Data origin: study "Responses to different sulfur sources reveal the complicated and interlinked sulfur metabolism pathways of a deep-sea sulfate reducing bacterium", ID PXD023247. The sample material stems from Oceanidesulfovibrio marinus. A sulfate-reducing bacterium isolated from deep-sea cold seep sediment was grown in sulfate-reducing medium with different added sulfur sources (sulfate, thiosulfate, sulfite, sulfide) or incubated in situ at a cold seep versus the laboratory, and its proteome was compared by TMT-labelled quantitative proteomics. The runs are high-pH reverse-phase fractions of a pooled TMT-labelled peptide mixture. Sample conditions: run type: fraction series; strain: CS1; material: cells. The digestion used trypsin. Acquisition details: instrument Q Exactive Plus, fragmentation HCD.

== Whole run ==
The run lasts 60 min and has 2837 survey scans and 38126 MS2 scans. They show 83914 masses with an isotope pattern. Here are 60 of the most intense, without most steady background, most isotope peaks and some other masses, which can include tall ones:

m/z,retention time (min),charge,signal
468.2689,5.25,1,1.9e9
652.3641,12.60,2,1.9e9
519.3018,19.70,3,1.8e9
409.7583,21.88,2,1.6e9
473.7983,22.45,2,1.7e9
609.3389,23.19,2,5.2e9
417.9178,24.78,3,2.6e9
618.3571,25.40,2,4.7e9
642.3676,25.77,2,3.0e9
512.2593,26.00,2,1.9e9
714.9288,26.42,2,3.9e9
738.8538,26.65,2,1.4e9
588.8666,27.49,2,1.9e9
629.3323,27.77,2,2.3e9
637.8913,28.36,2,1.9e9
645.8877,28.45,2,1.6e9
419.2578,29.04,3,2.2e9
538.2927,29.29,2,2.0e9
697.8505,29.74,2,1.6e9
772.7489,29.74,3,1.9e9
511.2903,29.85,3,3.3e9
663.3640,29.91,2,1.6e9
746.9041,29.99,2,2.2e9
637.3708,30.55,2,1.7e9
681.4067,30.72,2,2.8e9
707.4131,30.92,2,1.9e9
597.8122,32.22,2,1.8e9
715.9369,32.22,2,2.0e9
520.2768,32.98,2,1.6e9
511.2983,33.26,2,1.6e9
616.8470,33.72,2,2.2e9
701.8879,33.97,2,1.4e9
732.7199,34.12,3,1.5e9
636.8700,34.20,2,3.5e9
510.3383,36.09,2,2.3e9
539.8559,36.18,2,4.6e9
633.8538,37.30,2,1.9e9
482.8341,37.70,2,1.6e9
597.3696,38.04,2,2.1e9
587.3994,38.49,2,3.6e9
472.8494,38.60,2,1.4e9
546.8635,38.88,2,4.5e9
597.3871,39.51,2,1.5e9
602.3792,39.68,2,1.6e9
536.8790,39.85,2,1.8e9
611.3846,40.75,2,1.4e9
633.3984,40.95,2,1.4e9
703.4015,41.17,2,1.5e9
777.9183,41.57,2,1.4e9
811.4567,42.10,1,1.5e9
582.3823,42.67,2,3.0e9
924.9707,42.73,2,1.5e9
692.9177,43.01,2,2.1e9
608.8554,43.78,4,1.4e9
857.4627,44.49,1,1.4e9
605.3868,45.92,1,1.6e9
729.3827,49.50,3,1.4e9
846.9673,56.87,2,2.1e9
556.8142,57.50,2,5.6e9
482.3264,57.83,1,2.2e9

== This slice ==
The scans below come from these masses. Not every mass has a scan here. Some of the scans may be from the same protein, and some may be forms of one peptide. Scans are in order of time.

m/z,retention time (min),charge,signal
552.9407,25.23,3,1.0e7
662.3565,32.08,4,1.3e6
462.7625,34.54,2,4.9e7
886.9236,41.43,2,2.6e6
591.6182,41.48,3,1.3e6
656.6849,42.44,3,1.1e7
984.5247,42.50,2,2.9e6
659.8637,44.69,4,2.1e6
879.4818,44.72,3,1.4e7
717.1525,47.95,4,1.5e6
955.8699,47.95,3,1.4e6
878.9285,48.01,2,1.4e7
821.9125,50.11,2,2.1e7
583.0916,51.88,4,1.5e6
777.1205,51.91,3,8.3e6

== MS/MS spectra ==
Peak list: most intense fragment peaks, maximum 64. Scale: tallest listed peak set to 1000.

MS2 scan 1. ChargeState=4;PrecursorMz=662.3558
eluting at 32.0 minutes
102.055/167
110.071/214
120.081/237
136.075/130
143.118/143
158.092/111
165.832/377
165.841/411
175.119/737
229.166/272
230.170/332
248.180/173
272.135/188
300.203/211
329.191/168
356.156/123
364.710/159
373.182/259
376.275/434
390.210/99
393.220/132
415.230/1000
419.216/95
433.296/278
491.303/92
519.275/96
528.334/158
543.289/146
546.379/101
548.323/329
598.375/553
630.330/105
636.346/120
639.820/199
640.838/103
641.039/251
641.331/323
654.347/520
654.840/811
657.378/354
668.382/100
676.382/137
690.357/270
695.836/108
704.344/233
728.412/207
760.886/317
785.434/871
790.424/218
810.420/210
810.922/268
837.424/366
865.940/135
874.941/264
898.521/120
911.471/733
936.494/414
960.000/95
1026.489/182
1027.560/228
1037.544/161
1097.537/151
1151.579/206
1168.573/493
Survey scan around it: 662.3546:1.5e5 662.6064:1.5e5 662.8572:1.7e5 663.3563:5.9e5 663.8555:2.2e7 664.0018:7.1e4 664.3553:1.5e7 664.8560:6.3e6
Peak annotations: 376.275 is y1, 491.303 is y2, 548.323 is y3, 676.382 is y4, 790.424 is y5, 639.820 is y9 2+, 704.344 is y10 2+, 760.886 is y11 2+, 810.420 is y12 2+, 874.941 is y13 2+, 960.000 is y15 2+, 528.334 is b3, 657.378 is b4, 728.412 is b5, 785.434 is b6, 898.521 is b7, 1027.560 is b8, 810.922 is b13 2+, 695.836 is y10-NH3 2+, 865.940 is y13-H2O 2+, 102.055 is imm. E, 110.071 is imm. H, 230.170 is cleaved tag
Possible peptides: {"[TMT6plex]-LANEAGIEVIEHDHVNQGDK[TMT6plex]": "99%"}
Protein: Branched-chain amino acid ABC transporter substrate-binding protein (DQK91_04950, A0A6P1ZNW6)

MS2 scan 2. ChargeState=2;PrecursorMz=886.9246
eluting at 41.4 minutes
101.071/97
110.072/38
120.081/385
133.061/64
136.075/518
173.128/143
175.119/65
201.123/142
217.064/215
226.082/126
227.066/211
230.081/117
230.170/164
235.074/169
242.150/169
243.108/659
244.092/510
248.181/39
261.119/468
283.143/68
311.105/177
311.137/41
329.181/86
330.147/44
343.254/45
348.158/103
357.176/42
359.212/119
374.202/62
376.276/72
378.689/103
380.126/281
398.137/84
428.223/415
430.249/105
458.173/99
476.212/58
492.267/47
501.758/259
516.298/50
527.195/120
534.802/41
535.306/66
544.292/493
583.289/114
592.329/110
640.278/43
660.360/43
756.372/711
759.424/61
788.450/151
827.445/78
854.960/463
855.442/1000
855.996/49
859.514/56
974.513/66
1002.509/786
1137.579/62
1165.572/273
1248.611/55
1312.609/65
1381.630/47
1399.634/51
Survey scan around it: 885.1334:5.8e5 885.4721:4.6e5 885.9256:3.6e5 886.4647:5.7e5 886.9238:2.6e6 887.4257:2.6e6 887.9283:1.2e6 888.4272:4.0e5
Peak annotations: 133.061 is y1, 261.119 is y2, 374.202 is y3, 359.212 is b1, 430.249 is b2, 544.292 is b3, 756.372 is b5, 855.442 is b6, 1002.509 is b7, 1165.572 is b8, 1312.609 is b9, 1399.634 is b10, 243.108 is y2-H2O, 244.092 is y2-NH3, 357.176 is y3-NH3, 1248.611 is b9-CH4SO, 1381.630 is b10-H2O, 516.298 is a3, 827.445 is a6, 974.513 is a7, 1137.579 is a8, 173.128 is internal-SL-CO, 201.123 is internal-SL, 217.064 is internal-M[Oxidation]S-H2O, 235.074 is internal-M[Oxidation]S, 242.150 is internal-LQ, 283.143 is internal-FY-CO, 311.105 is internal-YM[Oxidation], 311.137 is internal-FY, 329.181 is internal-SLQ, 330.147 is internal-M[Oxidation]SL-H2O, 348.158 is internal-M[Oxidation]SL, 380.126 is internal-YM[Oxidation]S-H2O, 398.137 is internal-YM[Oxidation]S, 458.173 is internal-FYM[Oxidation], 101.071 is imm. Q, 120.081 is imm. F, 136.075 is imm. Y, 230.170 is cleaved tag
Possible peptides: {"[TMT6plex]-EANPDVFYM[Oxidation]SLQN": "99%"}
Protein: Branched-chain amino acid ABC transporter substrate-binding protein (DQK91_04950, A0A6P1ZNW6)

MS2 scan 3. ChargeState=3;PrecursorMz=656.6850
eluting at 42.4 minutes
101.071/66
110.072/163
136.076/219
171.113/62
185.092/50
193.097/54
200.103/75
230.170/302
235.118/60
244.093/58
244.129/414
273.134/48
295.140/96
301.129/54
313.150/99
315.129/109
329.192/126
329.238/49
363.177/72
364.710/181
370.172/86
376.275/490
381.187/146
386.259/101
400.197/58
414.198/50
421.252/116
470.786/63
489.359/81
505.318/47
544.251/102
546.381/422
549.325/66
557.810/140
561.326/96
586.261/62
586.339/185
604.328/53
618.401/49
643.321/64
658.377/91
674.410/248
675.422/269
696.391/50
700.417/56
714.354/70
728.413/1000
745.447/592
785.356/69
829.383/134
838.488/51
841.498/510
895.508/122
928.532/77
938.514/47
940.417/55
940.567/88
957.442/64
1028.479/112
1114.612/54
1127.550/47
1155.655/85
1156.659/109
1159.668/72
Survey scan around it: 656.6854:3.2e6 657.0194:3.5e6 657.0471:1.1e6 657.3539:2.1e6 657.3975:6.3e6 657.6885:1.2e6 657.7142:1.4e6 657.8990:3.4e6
Peak annotations: 244.129 is y2, 381.187 is y3, 544.251 is y4, 643.321 is y5, 714.354 is y6, 829.383 is y7, 957.442 is y8, 1028.479 is y9, 1127.550 is y10, 586.339 is b4, 728.413 is b6, 841.498 is b7, 940.567 is b8, 363.177 is y3-H2O, 940.417 is y8-NH3, 700.417 is a6, 315.129 is internal-AQD, 400.197 is internal-VYH, 414.198 is internal-VAQD, 101.071 is imm. Q, 110.072 is imm. H, 136.076 is imm. Y, 230.170 is cleaved tag
Possible peptides: {"[TMT6plex]-AGIDAAIVAQDAVYHPQ": "99%"}
Protein: Branched-chain amino acid ABC transporter substrate-binding protein (DQK91_04950, A0A6P1ZNW6)

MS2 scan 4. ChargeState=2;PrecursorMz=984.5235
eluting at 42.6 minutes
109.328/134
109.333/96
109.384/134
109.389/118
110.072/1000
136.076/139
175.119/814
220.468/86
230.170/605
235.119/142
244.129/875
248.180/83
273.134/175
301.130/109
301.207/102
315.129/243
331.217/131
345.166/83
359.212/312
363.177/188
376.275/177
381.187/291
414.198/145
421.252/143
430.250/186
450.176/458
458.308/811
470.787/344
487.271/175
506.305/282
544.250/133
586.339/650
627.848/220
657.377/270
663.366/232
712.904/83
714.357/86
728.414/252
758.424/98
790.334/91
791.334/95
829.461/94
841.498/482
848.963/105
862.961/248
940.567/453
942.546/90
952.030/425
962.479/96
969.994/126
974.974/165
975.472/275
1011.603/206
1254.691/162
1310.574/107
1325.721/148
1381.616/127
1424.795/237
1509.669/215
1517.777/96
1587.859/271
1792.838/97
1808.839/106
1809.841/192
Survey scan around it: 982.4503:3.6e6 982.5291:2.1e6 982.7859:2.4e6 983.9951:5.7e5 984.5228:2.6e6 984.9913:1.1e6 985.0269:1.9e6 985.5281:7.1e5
Same neutral mass as scan 3, in a different charge state and at about the same time. Shared peaks include scan 3's b4, b6, b7, b8, y2, y3, y4 and y6.
Peak annotations: 244.129 is y2, 381.187 is y3, 544.250 is y4, 714.357 is y6, 301.207 is b1, 586.339 is b4, 657.377 is b5, 728.414 is b6, 841.498 is b7, 940.567 is b8, 1011.603 is b9, 1254.691 is b11, 1325.721 is b12, 1424.795 is b13, 1587.859 is b14, 862.961 is b15 2+, 363.177 is y3-H2O, 315.129 is internal-AQD, 414.198 is internal-VAQD, 110.072 is imm. H, 136.076 is imm. Y, 230.170 is cleaved tag
Possible peptides: {"[TMT6plex]-AGIDAAIVAQDAVYHPQ": "99%"}
Protein: Branched-chain amino acid ABC transporter substrate-binding protein (DQK91_04950, A0A6P1ZNW6)

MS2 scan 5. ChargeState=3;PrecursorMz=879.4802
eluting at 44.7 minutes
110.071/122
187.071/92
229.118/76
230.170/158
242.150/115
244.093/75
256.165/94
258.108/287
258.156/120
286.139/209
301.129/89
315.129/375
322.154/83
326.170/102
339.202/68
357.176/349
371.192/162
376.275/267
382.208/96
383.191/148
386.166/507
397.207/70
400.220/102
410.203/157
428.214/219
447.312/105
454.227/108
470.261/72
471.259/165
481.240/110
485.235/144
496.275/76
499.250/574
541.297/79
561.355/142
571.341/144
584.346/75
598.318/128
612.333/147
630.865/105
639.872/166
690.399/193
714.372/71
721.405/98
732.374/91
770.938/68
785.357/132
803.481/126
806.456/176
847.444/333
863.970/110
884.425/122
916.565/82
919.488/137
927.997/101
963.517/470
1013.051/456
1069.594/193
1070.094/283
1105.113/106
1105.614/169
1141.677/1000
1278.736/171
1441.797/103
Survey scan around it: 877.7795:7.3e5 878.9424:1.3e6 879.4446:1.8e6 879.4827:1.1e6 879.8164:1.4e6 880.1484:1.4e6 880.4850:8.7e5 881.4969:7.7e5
Peak annotations: 376.275 is y1, 447.312 is y2, 561.355 is y3, 690.399 is y4, 803.481 is y5, 916.565 is y6, 1141.677 is y8, 571.341 is y8 2+, 1278.736 is y9, 639.872 is y9 2+, 1441.797 is y10, 721.405 is y10 2+, 770.938 is y11 2+, 806.456 is y12 2+, 863.970 is y13 2+, 927.997 is y14 2+, 963.517 is y15 2+, 1013.051 is y16 2+, 1069.594 is y17 2+, 1105.113 is y18 2+, 242.150 is b3, 357.176 is b4, 428.214 is b5, 499.250 is b6, 612.333 is b7, 630.865 is y9-H2O 2+, 919.488 is y14-NH3 2+, 410.203 is b5-H2O, 481.240 is b6-H2O, 400.220 is a5, 471.259 is a6, 187.071 is internal-DA, 229.118 is internal-ID, 244.093 is internal-QD, 256.165 is internal-AAI, 258.108 is internal-DAA, 286.139 is internal-GID, 301.129 is internal-YH, 315.129 is internal-AQD, 339.202 is internal-PQL, 371.192 is internal-IDAA, 386.166 is internal-AQDA, 470.261 is internal-LIEN, 110.071 is imm. H, 230.170 is cleaved tag, 1070.094 is y17 2+ M+1, 1105.614 is y18 2+ M+1
Possible peptides: {"AGIDAAIVAQDAVYHPQLIENAK[TMT6plex]": "99%"}
Protein: Branched-chain amino acid ABC transporter substrate-binding protein (DQK91_04950, A0A6P1ZNW6)

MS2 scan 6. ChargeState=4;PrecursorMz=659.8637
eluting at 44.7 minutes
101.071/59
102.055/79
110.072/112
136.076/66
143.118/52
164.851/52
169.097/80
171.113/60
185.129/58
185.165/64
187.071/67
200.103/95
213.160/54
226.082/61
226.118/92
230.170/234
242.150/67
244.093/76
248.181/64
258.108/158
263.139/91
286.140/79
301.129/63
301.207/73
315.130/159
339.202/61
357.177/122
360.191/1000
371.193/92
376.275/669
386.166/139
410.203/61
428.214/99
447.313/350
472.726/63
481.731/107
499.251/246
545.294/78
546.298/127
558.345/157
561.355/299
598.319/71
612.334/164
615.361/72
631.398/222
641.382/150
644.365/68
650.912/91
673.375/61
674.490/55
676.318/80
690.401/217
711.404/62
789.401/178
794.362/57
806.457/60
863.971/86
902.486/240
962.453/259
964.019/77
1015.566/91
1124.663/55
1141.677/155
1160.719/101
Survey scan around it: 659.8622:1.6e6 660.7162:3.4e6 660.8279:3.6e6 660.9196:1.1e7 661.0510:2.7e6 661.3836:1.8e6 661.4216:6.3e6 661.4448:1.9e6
The same neutral mass as scan 5, in a different charge state and at about the same time. The peaks in common include that scan's b7, y1, y2, y3, y4, y8, y12 2+ and y13 2+.
Peak annotations: 376.275 is y1, 447.313 is y2, 561.355 is y3, 690.401 is y4, 1141.677 is y8, 806.457 is y12 2+, 863.971 is y13 2+, 242.150 is b3, 357.177 is b4, 428.214 is b5, 499.251 is b6, 612.334 is b7, 711.404 is b8, 673.375 is y4-NH3, 410.203 is b5-H2O, 101.071 is a2, 258.108 is internal-DAA, 286.140 is internal-GID, 315.130 is internal-AQD, 339.202 is internal-PQL, 371.193 is internal-IDAA, 386.166 is internal-AQDA, 102.055 is imm. E, 110.072 is imm. H, 136.076 is imm. Y, 230.170 is cleaved tag
Possible peptides: {"AGIDAAIVAQDAVYHPQLIENAK[TMT6plex]": "99%"}
Protein: Branched-chain amino acid ABC transporter substrate-binding protein (DQK91_04950, A0A6P1ZNW6)

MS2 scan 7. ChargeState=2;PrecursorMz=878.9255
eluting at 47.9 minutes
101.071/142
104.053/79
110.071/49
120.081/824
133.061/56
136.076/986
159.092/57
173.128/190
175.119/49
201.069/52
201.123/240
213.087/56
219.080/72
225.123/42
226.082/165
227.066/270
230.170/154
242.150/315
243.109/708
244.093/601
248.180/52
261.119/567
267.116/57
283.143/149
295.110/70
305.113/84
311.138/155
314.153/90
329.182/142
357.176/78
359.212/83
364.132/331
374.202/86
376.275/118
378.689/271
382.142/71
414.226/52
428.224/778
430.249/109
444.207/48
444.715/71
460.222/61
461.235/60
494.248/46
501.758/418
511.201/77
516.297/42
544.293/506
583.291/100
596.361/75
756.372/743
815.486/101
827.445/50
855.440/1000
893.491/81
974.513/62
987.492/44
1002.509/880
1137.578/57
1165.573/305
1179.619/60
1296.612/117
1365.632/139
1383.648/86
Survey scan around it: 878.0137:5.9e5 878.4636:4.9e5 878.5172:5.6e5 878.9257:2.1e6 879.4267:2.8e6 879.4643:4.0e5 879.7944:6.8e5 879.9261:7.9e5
Compared with scan 2, the neutral mass is about 16.00 Da lighter. Recurring here: that scan's b3, b5, b6, b7, b8, y1, y2 and y3. Shifted by that mass: that scan's b9 to 1296.612, b10 to 1383.648.
Peak annotations: 133.061 is y1, 261.119 is y2, 374.202 is y3, 461.235 is y4, 359.212 is b1, 430.249 is b2, 544.293 is b3, 756.372 is b5, 855.440 is b6, 1002.509 is b7, 1165.573 is b8, 1296.612 is b9, 1383.648 is b10, 243.109 is y2-H2O, 244.093 is y2-NH3, 357.176 is y3-NH3, 444.207 is y4-NH3, 1365.632 is b10-H2O, 516.297 is a3, 827.445 is a6, 974.513 is a7, 1137.578 is a8, 173.128 is internal-SL-CO, 201.069 is internal-MS-H2O, 201.123 is internal-SL, 213.087 is internal-PD, 219.080 is internal-MS, 242.150 is internal-LQ, 267.116 is internal-YM-CO, 283.143 is internal-FY-CO, 295.110 is internal-YM, 311.138 is internal-FY, 329.182 is internal-SLQ, 364.132 is internal-YMS-H2O, 382.142 is internal-YMS, 460.222 is internal-MSLQ, 101.071 is imm. Q, 104.053 is imm. M, 120.081 is imm. F, 136.076 is imm. Y, 230.170 is cleaved tag
Possible peptides: {"[TMT6plex]-EANPDVFYMSLQN": "99%"}
Protein: Branched-chain amino acid ABC transporter substrate-binding protein (DQK91_04950, A0A6P1ZNW6)

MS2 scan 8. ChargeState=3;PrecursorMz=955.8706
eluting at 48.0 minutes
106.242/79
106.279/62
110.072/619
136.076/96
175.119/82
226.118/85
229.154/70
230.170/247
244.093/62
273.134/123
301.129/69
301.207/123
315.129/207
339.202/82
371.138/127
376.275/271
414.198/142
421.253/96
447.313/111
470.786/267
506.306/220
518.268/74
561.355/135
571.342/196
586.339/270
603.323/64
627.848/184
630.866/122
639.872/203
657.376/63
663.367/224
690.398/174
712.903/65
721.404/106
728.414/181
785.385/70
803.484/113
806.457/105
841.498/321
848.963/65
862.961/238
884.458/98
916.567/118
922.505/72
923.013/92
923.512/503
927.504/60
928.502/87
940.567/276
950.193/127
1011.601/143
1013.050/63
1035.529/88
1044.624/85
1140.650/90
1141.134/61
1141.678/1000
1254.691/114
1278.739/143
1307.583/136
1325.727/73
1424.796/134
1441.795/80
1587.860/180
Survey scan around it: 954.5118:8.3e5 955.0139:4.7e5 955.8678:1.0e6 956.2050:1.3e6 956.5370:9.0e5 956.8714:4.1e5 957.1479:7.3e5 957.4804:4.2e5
Relative to scan 6, the neutral mass is about 229.16 Da heavier. Shared peaks include scan 6's y1, y2, y3, y4, y8 and y12 2+. Moved by the same mass: that scan's b4 to 586.339, b5 to 657.376, b6 to 728.414, b7 to 841.498, b8 to 940.567.
Peak annotations: 376.275 is y1, 447.313 is y2, 561.355 is y3, 690.398 is y4, 803.484 is y5, 916.567 is y6, 1044.624 is y7, 1141.678 is y8, 571.342 is y8 2+, 1278.739 is y9, 639.872 is y9 2+, 1441.795 is y10, 721.404 is y10 2+, 806.457 is y12 2+, 1013.050 is y16 2+, 301.207 is b1, 586.339 is b4, 657.376 is b5, 728.414 is b6, 841.498 is b7, 940.567 is b8, 1011.601 is b9, 1254.691 is b11, 1325.727 is b12, 1424.796 is b13, 1587.860 is b14, 862.961 is b15 2+, 630.866 is y9-H2O 2+, 950.193 is parent-NH3 3+, 226.118 is internal-PQ, 244.093 is internal-QD, 273.134 is internal-YH-CO, 301.129 is internal-YH, 315.129 is internal-AQD, 339.202 is internal-PQL, 414.198 is internal-VAQD, 110.072 is imm. H, 136.076 is imm. Y, 230.170 is cleaved tag
Possible peptides: {"[TMT6plex]-AGIDAAIVAQDAVYHPQLIENAK[TMT6plex]": "99%"}
Protein: Branched-chain amino acid ABC transporter substrate-binding protein (DQK91_04950, A0A6P1ZNW6)

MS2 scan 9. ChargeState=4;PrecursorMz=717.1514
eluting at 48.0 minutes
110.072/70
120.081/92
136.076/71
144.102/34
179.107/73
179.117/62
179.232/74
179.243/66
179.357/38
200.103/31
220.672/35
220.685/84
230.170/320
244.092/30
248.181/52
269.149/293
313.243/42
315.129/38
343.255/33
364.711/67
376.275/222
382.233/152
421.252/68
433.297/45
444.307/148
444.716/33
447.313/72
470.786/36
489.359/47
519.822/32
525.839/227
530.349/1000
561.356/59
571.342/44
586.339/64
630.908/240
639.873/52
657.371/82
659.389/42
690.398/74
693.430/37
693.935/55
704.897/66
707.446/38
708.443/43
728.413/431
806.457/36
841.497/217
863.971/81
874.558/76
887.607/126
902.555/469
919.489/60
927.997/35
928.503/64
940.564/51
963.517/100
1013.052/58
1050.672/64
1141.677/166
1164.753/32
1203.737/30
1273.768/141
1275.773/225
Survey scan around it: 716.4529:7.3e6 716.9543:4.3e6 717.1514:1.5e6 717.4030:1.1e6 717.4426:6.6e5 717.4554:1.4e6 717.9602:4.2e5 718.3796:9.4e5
The same neutral mass as scan 8, in a different charge state and at about the same time. The peaks in common include scan 8's y2, y3, y4, y8, y8 2+, y9 2+, y12 2+ and y16 2+.
Peak annotations: 376.275 is y1, 447.313 is y2, 561.356 is y3, 690.398 is y4, 1141.677 is y8, 571.342 is y8 2+, 639.873 is y9 2+, 806.457 is y12 2+, 863.971 is y13 2+, 927.997 is y14 2+, 963.517 is y15 2+, 1013.052 is y16 2+, 586.339 is b4, 657.371 is b5, 728.413 is b6, 841.497 is b7, 940.564 is b8, 919.489 is y14-NH3 2+, 315.129 is internal-AQD, 110.072 is imm. H, 136.076 is imm. Y, 230.170 is cleaved tag, 928.503 is y14 2+ M+1
Possible peptides: {"[TMT6plex]-AGIDAAIVAQDAVYHPQLIENAK[TMT6plex]": "99%"}
Protein: Branched-chain amino acid ABC transporter substrate-binding protein (DQK91_04950, A0A6P1ZNW6)

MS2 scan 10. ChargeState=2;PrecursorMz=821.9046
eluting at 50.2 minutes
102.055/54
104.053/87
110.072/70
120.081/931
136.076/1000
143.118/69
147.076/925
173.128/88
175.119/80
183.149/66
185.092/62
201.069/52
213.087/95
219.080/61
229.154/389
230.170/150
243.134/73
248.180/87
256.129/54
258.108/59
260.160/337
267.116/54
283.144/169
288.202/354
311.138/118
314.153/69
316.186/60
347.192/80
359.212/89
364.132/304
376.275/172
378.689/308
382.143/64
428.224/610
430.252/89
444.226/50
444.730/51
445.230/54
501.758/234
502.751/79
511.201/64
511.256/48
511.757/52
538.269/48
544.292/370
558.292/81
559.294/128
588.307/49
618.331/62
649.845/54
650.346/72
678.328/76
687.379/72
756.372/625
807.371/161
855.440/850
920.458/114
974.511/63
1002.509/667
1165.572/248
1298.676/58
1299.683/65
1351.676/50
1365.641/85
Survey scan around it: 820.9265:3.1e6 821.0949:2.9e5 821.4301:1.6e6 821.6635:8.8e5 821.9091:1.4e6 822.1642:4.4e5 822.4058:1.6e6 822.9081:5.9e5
Compared with scan 7, the neutral mass is about 114.04 Da lighter. Recurring here: that scan's b1, b2, b3, b5, b6, b7 and b8. Shifted by that mass: scan 7's y2 to 147.076 (y1 here), y3 to 260.160 (y2 here), y4 to 347.192 (y3 here).
Peak annotations: 147.076 is y1, 260.160 is y2, 347.192 is y3, 359.212 is b1, 430.252 is b2, 544.292 is b3, 756.372 is b5, 855.440 is b6, 1002.509 is b7, 1165.572 is b8, 243.134 is y2-NH3, 1365.641 is b10-H2O, 974.511 is a7, 185.092 is internal-PD-CO, 201.069 is internal-MS-H2O, 213.087 is internal-PD, 219.080 is internal-MS, 283.144 is internal-FY-CO, 311.138 is internal-FY, 364.132 is internal-YMS-H2O, 382.143 is internal-YMS, 102.055 is imm. E, 104.053 is imm. M, 120.081 is imm. F, 136.076 is imm. Y, 230.170 is cleaved tag
Possible peptides: {"[TMT6plex]-EANPDVFYMSLQ": "99%"}
Protein: Branched-chain amino acid ABC transporter substrate-binding protein (DQK91_04950, A0A6P1ZNW6)

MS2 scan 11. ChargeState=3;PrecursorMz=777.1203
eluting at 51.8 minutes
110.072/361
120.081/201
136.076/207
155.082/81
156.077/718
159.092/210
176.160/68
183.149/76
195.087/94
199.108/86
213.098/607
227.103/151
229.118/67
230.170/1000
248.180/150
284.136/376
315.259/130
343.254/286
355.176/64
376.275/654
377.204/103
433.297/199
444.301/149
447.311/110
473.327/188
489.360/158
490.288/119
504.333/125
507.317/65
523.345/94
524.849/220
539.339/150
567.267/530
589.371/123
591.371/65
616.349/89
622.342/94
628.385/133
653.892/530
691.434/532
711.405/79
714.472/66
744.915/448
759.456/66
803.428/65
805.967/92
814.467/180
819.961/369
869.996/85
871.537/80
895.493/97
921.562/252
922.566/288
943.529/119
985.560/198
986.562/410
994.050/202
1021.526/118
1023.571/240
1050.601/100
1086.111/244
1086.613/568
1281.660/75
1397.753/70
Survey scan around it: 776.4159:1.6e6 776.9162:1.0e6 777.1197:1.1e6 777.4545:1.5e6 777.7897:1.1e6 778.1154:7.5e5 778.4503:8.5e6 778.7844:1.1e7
Peak annotations: 376.275 is y1, 523.345 is y2, 691.434 is y4, 524.849 is y5 2+, 589.371 is y6 2+, 653.892 is y7 2+, 711.405 is y8 2+, 869.996 is y11 2+, 943.529 is y12 2+, 994.050 is y13 2+, 343.254 is b1, 444.301 is b2, 591.371 is b3, 1023.571 is b7, 1281.660 is b9, 819.961 is b10 2+, 895.493 is b12-NH3 2+, 315.259 is a1, 616.349 is internal-EEK[TMT6plex], 120.081 is imm. F, 230.170 is cleaved tag
Possible peptides: {"[TMT6plex]-LTFGFIDEEK[TMT6plex]PAFK[TMT6plex]": "99%"}
Protein: Branched-chain amino acid ABC transporter substrate-binding protein (DQK91_04950, A0A6P1ZNW6)

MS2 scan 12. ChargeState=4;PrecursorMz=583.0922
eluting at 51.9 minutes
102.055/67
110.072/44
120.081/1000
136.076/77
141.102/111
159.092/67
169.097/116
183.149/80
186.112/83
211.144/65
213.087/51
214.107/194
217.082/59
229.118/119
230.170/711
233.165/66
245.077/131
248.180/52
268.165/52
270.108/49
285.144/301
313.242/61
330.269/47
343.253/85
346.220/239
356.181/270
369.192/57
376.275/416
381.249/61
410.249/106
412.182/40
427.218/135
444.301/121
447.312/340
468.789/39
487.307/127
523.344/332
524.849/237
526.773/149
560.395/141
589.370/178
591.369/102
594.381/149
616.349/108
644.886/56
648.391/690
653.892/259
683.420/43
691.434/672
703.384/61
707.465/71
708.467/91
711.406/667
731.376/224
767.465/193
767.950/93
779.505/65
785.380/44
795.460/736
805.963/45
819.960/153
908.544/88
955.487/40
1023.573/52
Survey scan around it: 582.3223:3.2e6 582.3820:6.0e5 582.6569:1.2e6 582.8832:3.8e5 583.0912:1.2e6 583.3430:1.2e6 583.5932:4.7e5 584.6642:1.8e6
The same neutral mass as scan 11, in a different charge state and at about the same time. The peaks in common include that scan's b10 2+, y1, y2, y4, y5 2+, y6 2+, y7 2+ and y8 2+.
Peak annotations: 376.275 is y1, 523.344 is y2, 594.381 is y3, 691.434 is y4, 346.220 is y4 2+, 524.849 is y5 2+, 589.370 is y6 2+, 653.892 is y7 2+, 711.406 is y8 2+, 767.950 is y9 2+, 343.253 is b1, 444.301 is b2, 591.369 is b3, 648.391 is b4, 795.460 is b5, 908.544 is b6, 1023.573 is b7, 819.960 is b10 2+, 644.886 is y7-H2O 2+, 767.465 is a5, 141.102 is internal-PA-CO, 169.097 is internal-PA, 217.082 is internal-DE-CO, 229.118 is internal-ID, 245.077 is internal-DE, 487.307 is internal-EK[TMT6plex], 616.349 is internal-EEK[TMT6plex], 731.376 is internal-DEEK[TMT6plex], 102.055 is imm. E, 120.081 is imm. F, 230.170 is cleaved tag
Possible peptides: {"[TMT6plex]-LTFGFIDEEK[TMT6plex]PAFK[TMT6plex]": "99%"}
Protein: Branched-chain amino acid ABC transporter substrate-binding protein (DQK91_04950, A0A6P1ZNW6)

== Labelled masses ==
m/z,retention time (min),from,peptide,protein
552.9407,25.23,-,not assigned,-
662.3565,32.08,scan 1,[TMT6plex]-LANEAGIEVIEHDHVNQGDK[TMT6plex],Branched-chain amino acid ABC transporter substrate-binding protein (A0A6P1ZNW6)
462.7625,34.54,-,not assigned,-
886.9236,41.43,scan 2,[TMT6plex]-EANPDVFYM[Oxidation]SLQN,Branched-chain amino acid ABC transporter substrate-binding protein (A0A6P1ZNW6)
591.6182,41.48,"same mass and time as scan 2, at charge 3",[TMT6plex]-EANPDVFYM[Oxidation]SLQN,Branched-chain amino acid ABC transporter substrate-binding protein (A0A6P1ZNW6)
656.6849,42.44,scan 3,[TMT6plex]-AGIDAAIVAQDAVYHPQ,Branched-chain amino acid ABC transporter substrate-binding protein (A0A6P1ZNW6)
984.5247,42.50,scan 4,[TMT6plex]-AGIDAAIVAQDAVYHPQ,Branched-chain amino acid ABC transporter substrate-binding protein (A0A6P1ZNW6)
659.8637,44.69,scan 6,AGIDAAIVAQDAVYHPQLIENAK[TMT6plex],Branched-chain amino acid ABC transporter substrate-binding protein (A0A6P1ZNW6)
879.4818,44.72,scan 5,AGIDAAIVAQDAVYHPQLIENAK[TMT6plex],Branched-chain amino acid ABC transporter substrate-binding protein (A0A6P1ZNW6)
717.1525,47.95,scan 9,[TMT6plex]-AGIDAAIVAQDAVYHPQLIENAK[TMT6plex],Branched-chain amino acid ABC transporter substrate-binding protein (A0A6P1ZNW6)
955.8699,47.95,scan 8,[TMT6plex]-AGIDAAIVAQDAVYHPQLIENAK[TMT6plex],Branched-chain amino acid ABC transporter substrate-binding protein (A0A6P1ZNW6)
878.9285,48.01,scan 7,[TMT6plex]-EANPDVFYMSLQN,Branched-chain amino acid ABC transporter substrate-binding protein (A0A6P1ZNW6)
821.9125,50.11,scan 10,[TMT6plex]-EANPDVFYMSLQ,Branched-chain amino acid ABC transporter substrate-binding protein (A0A6P1ZNW6)
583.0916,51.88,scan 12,[TMT6plex]-LTFGFIDEEK[TMT6plex]PAFK[TMT6plex],Branched-chain amino acid ABC transporter substrate-binding protein (A0A6P1ZNW6)
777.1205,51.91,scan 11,[TMT6plex]-LTFGFIDEEK[TMT6plex]PAFK[TMT6plex],Branched-chain amino acid ABC transporter substrate-binding protein (A0A6P1ZNW6)

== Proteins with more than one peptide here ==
- Scans 1, 2, 3, 4, 5, 6, 7, 8, 9, 10, 11 and 12: 6 peptides of Branched-chain amino acid ABC transporter substrate-binding protein (DQK91_04950, A0A6P1ZNW6). These scans cover residues 187-206, 217-229, 243-265 and 273-286 of its 377 residues.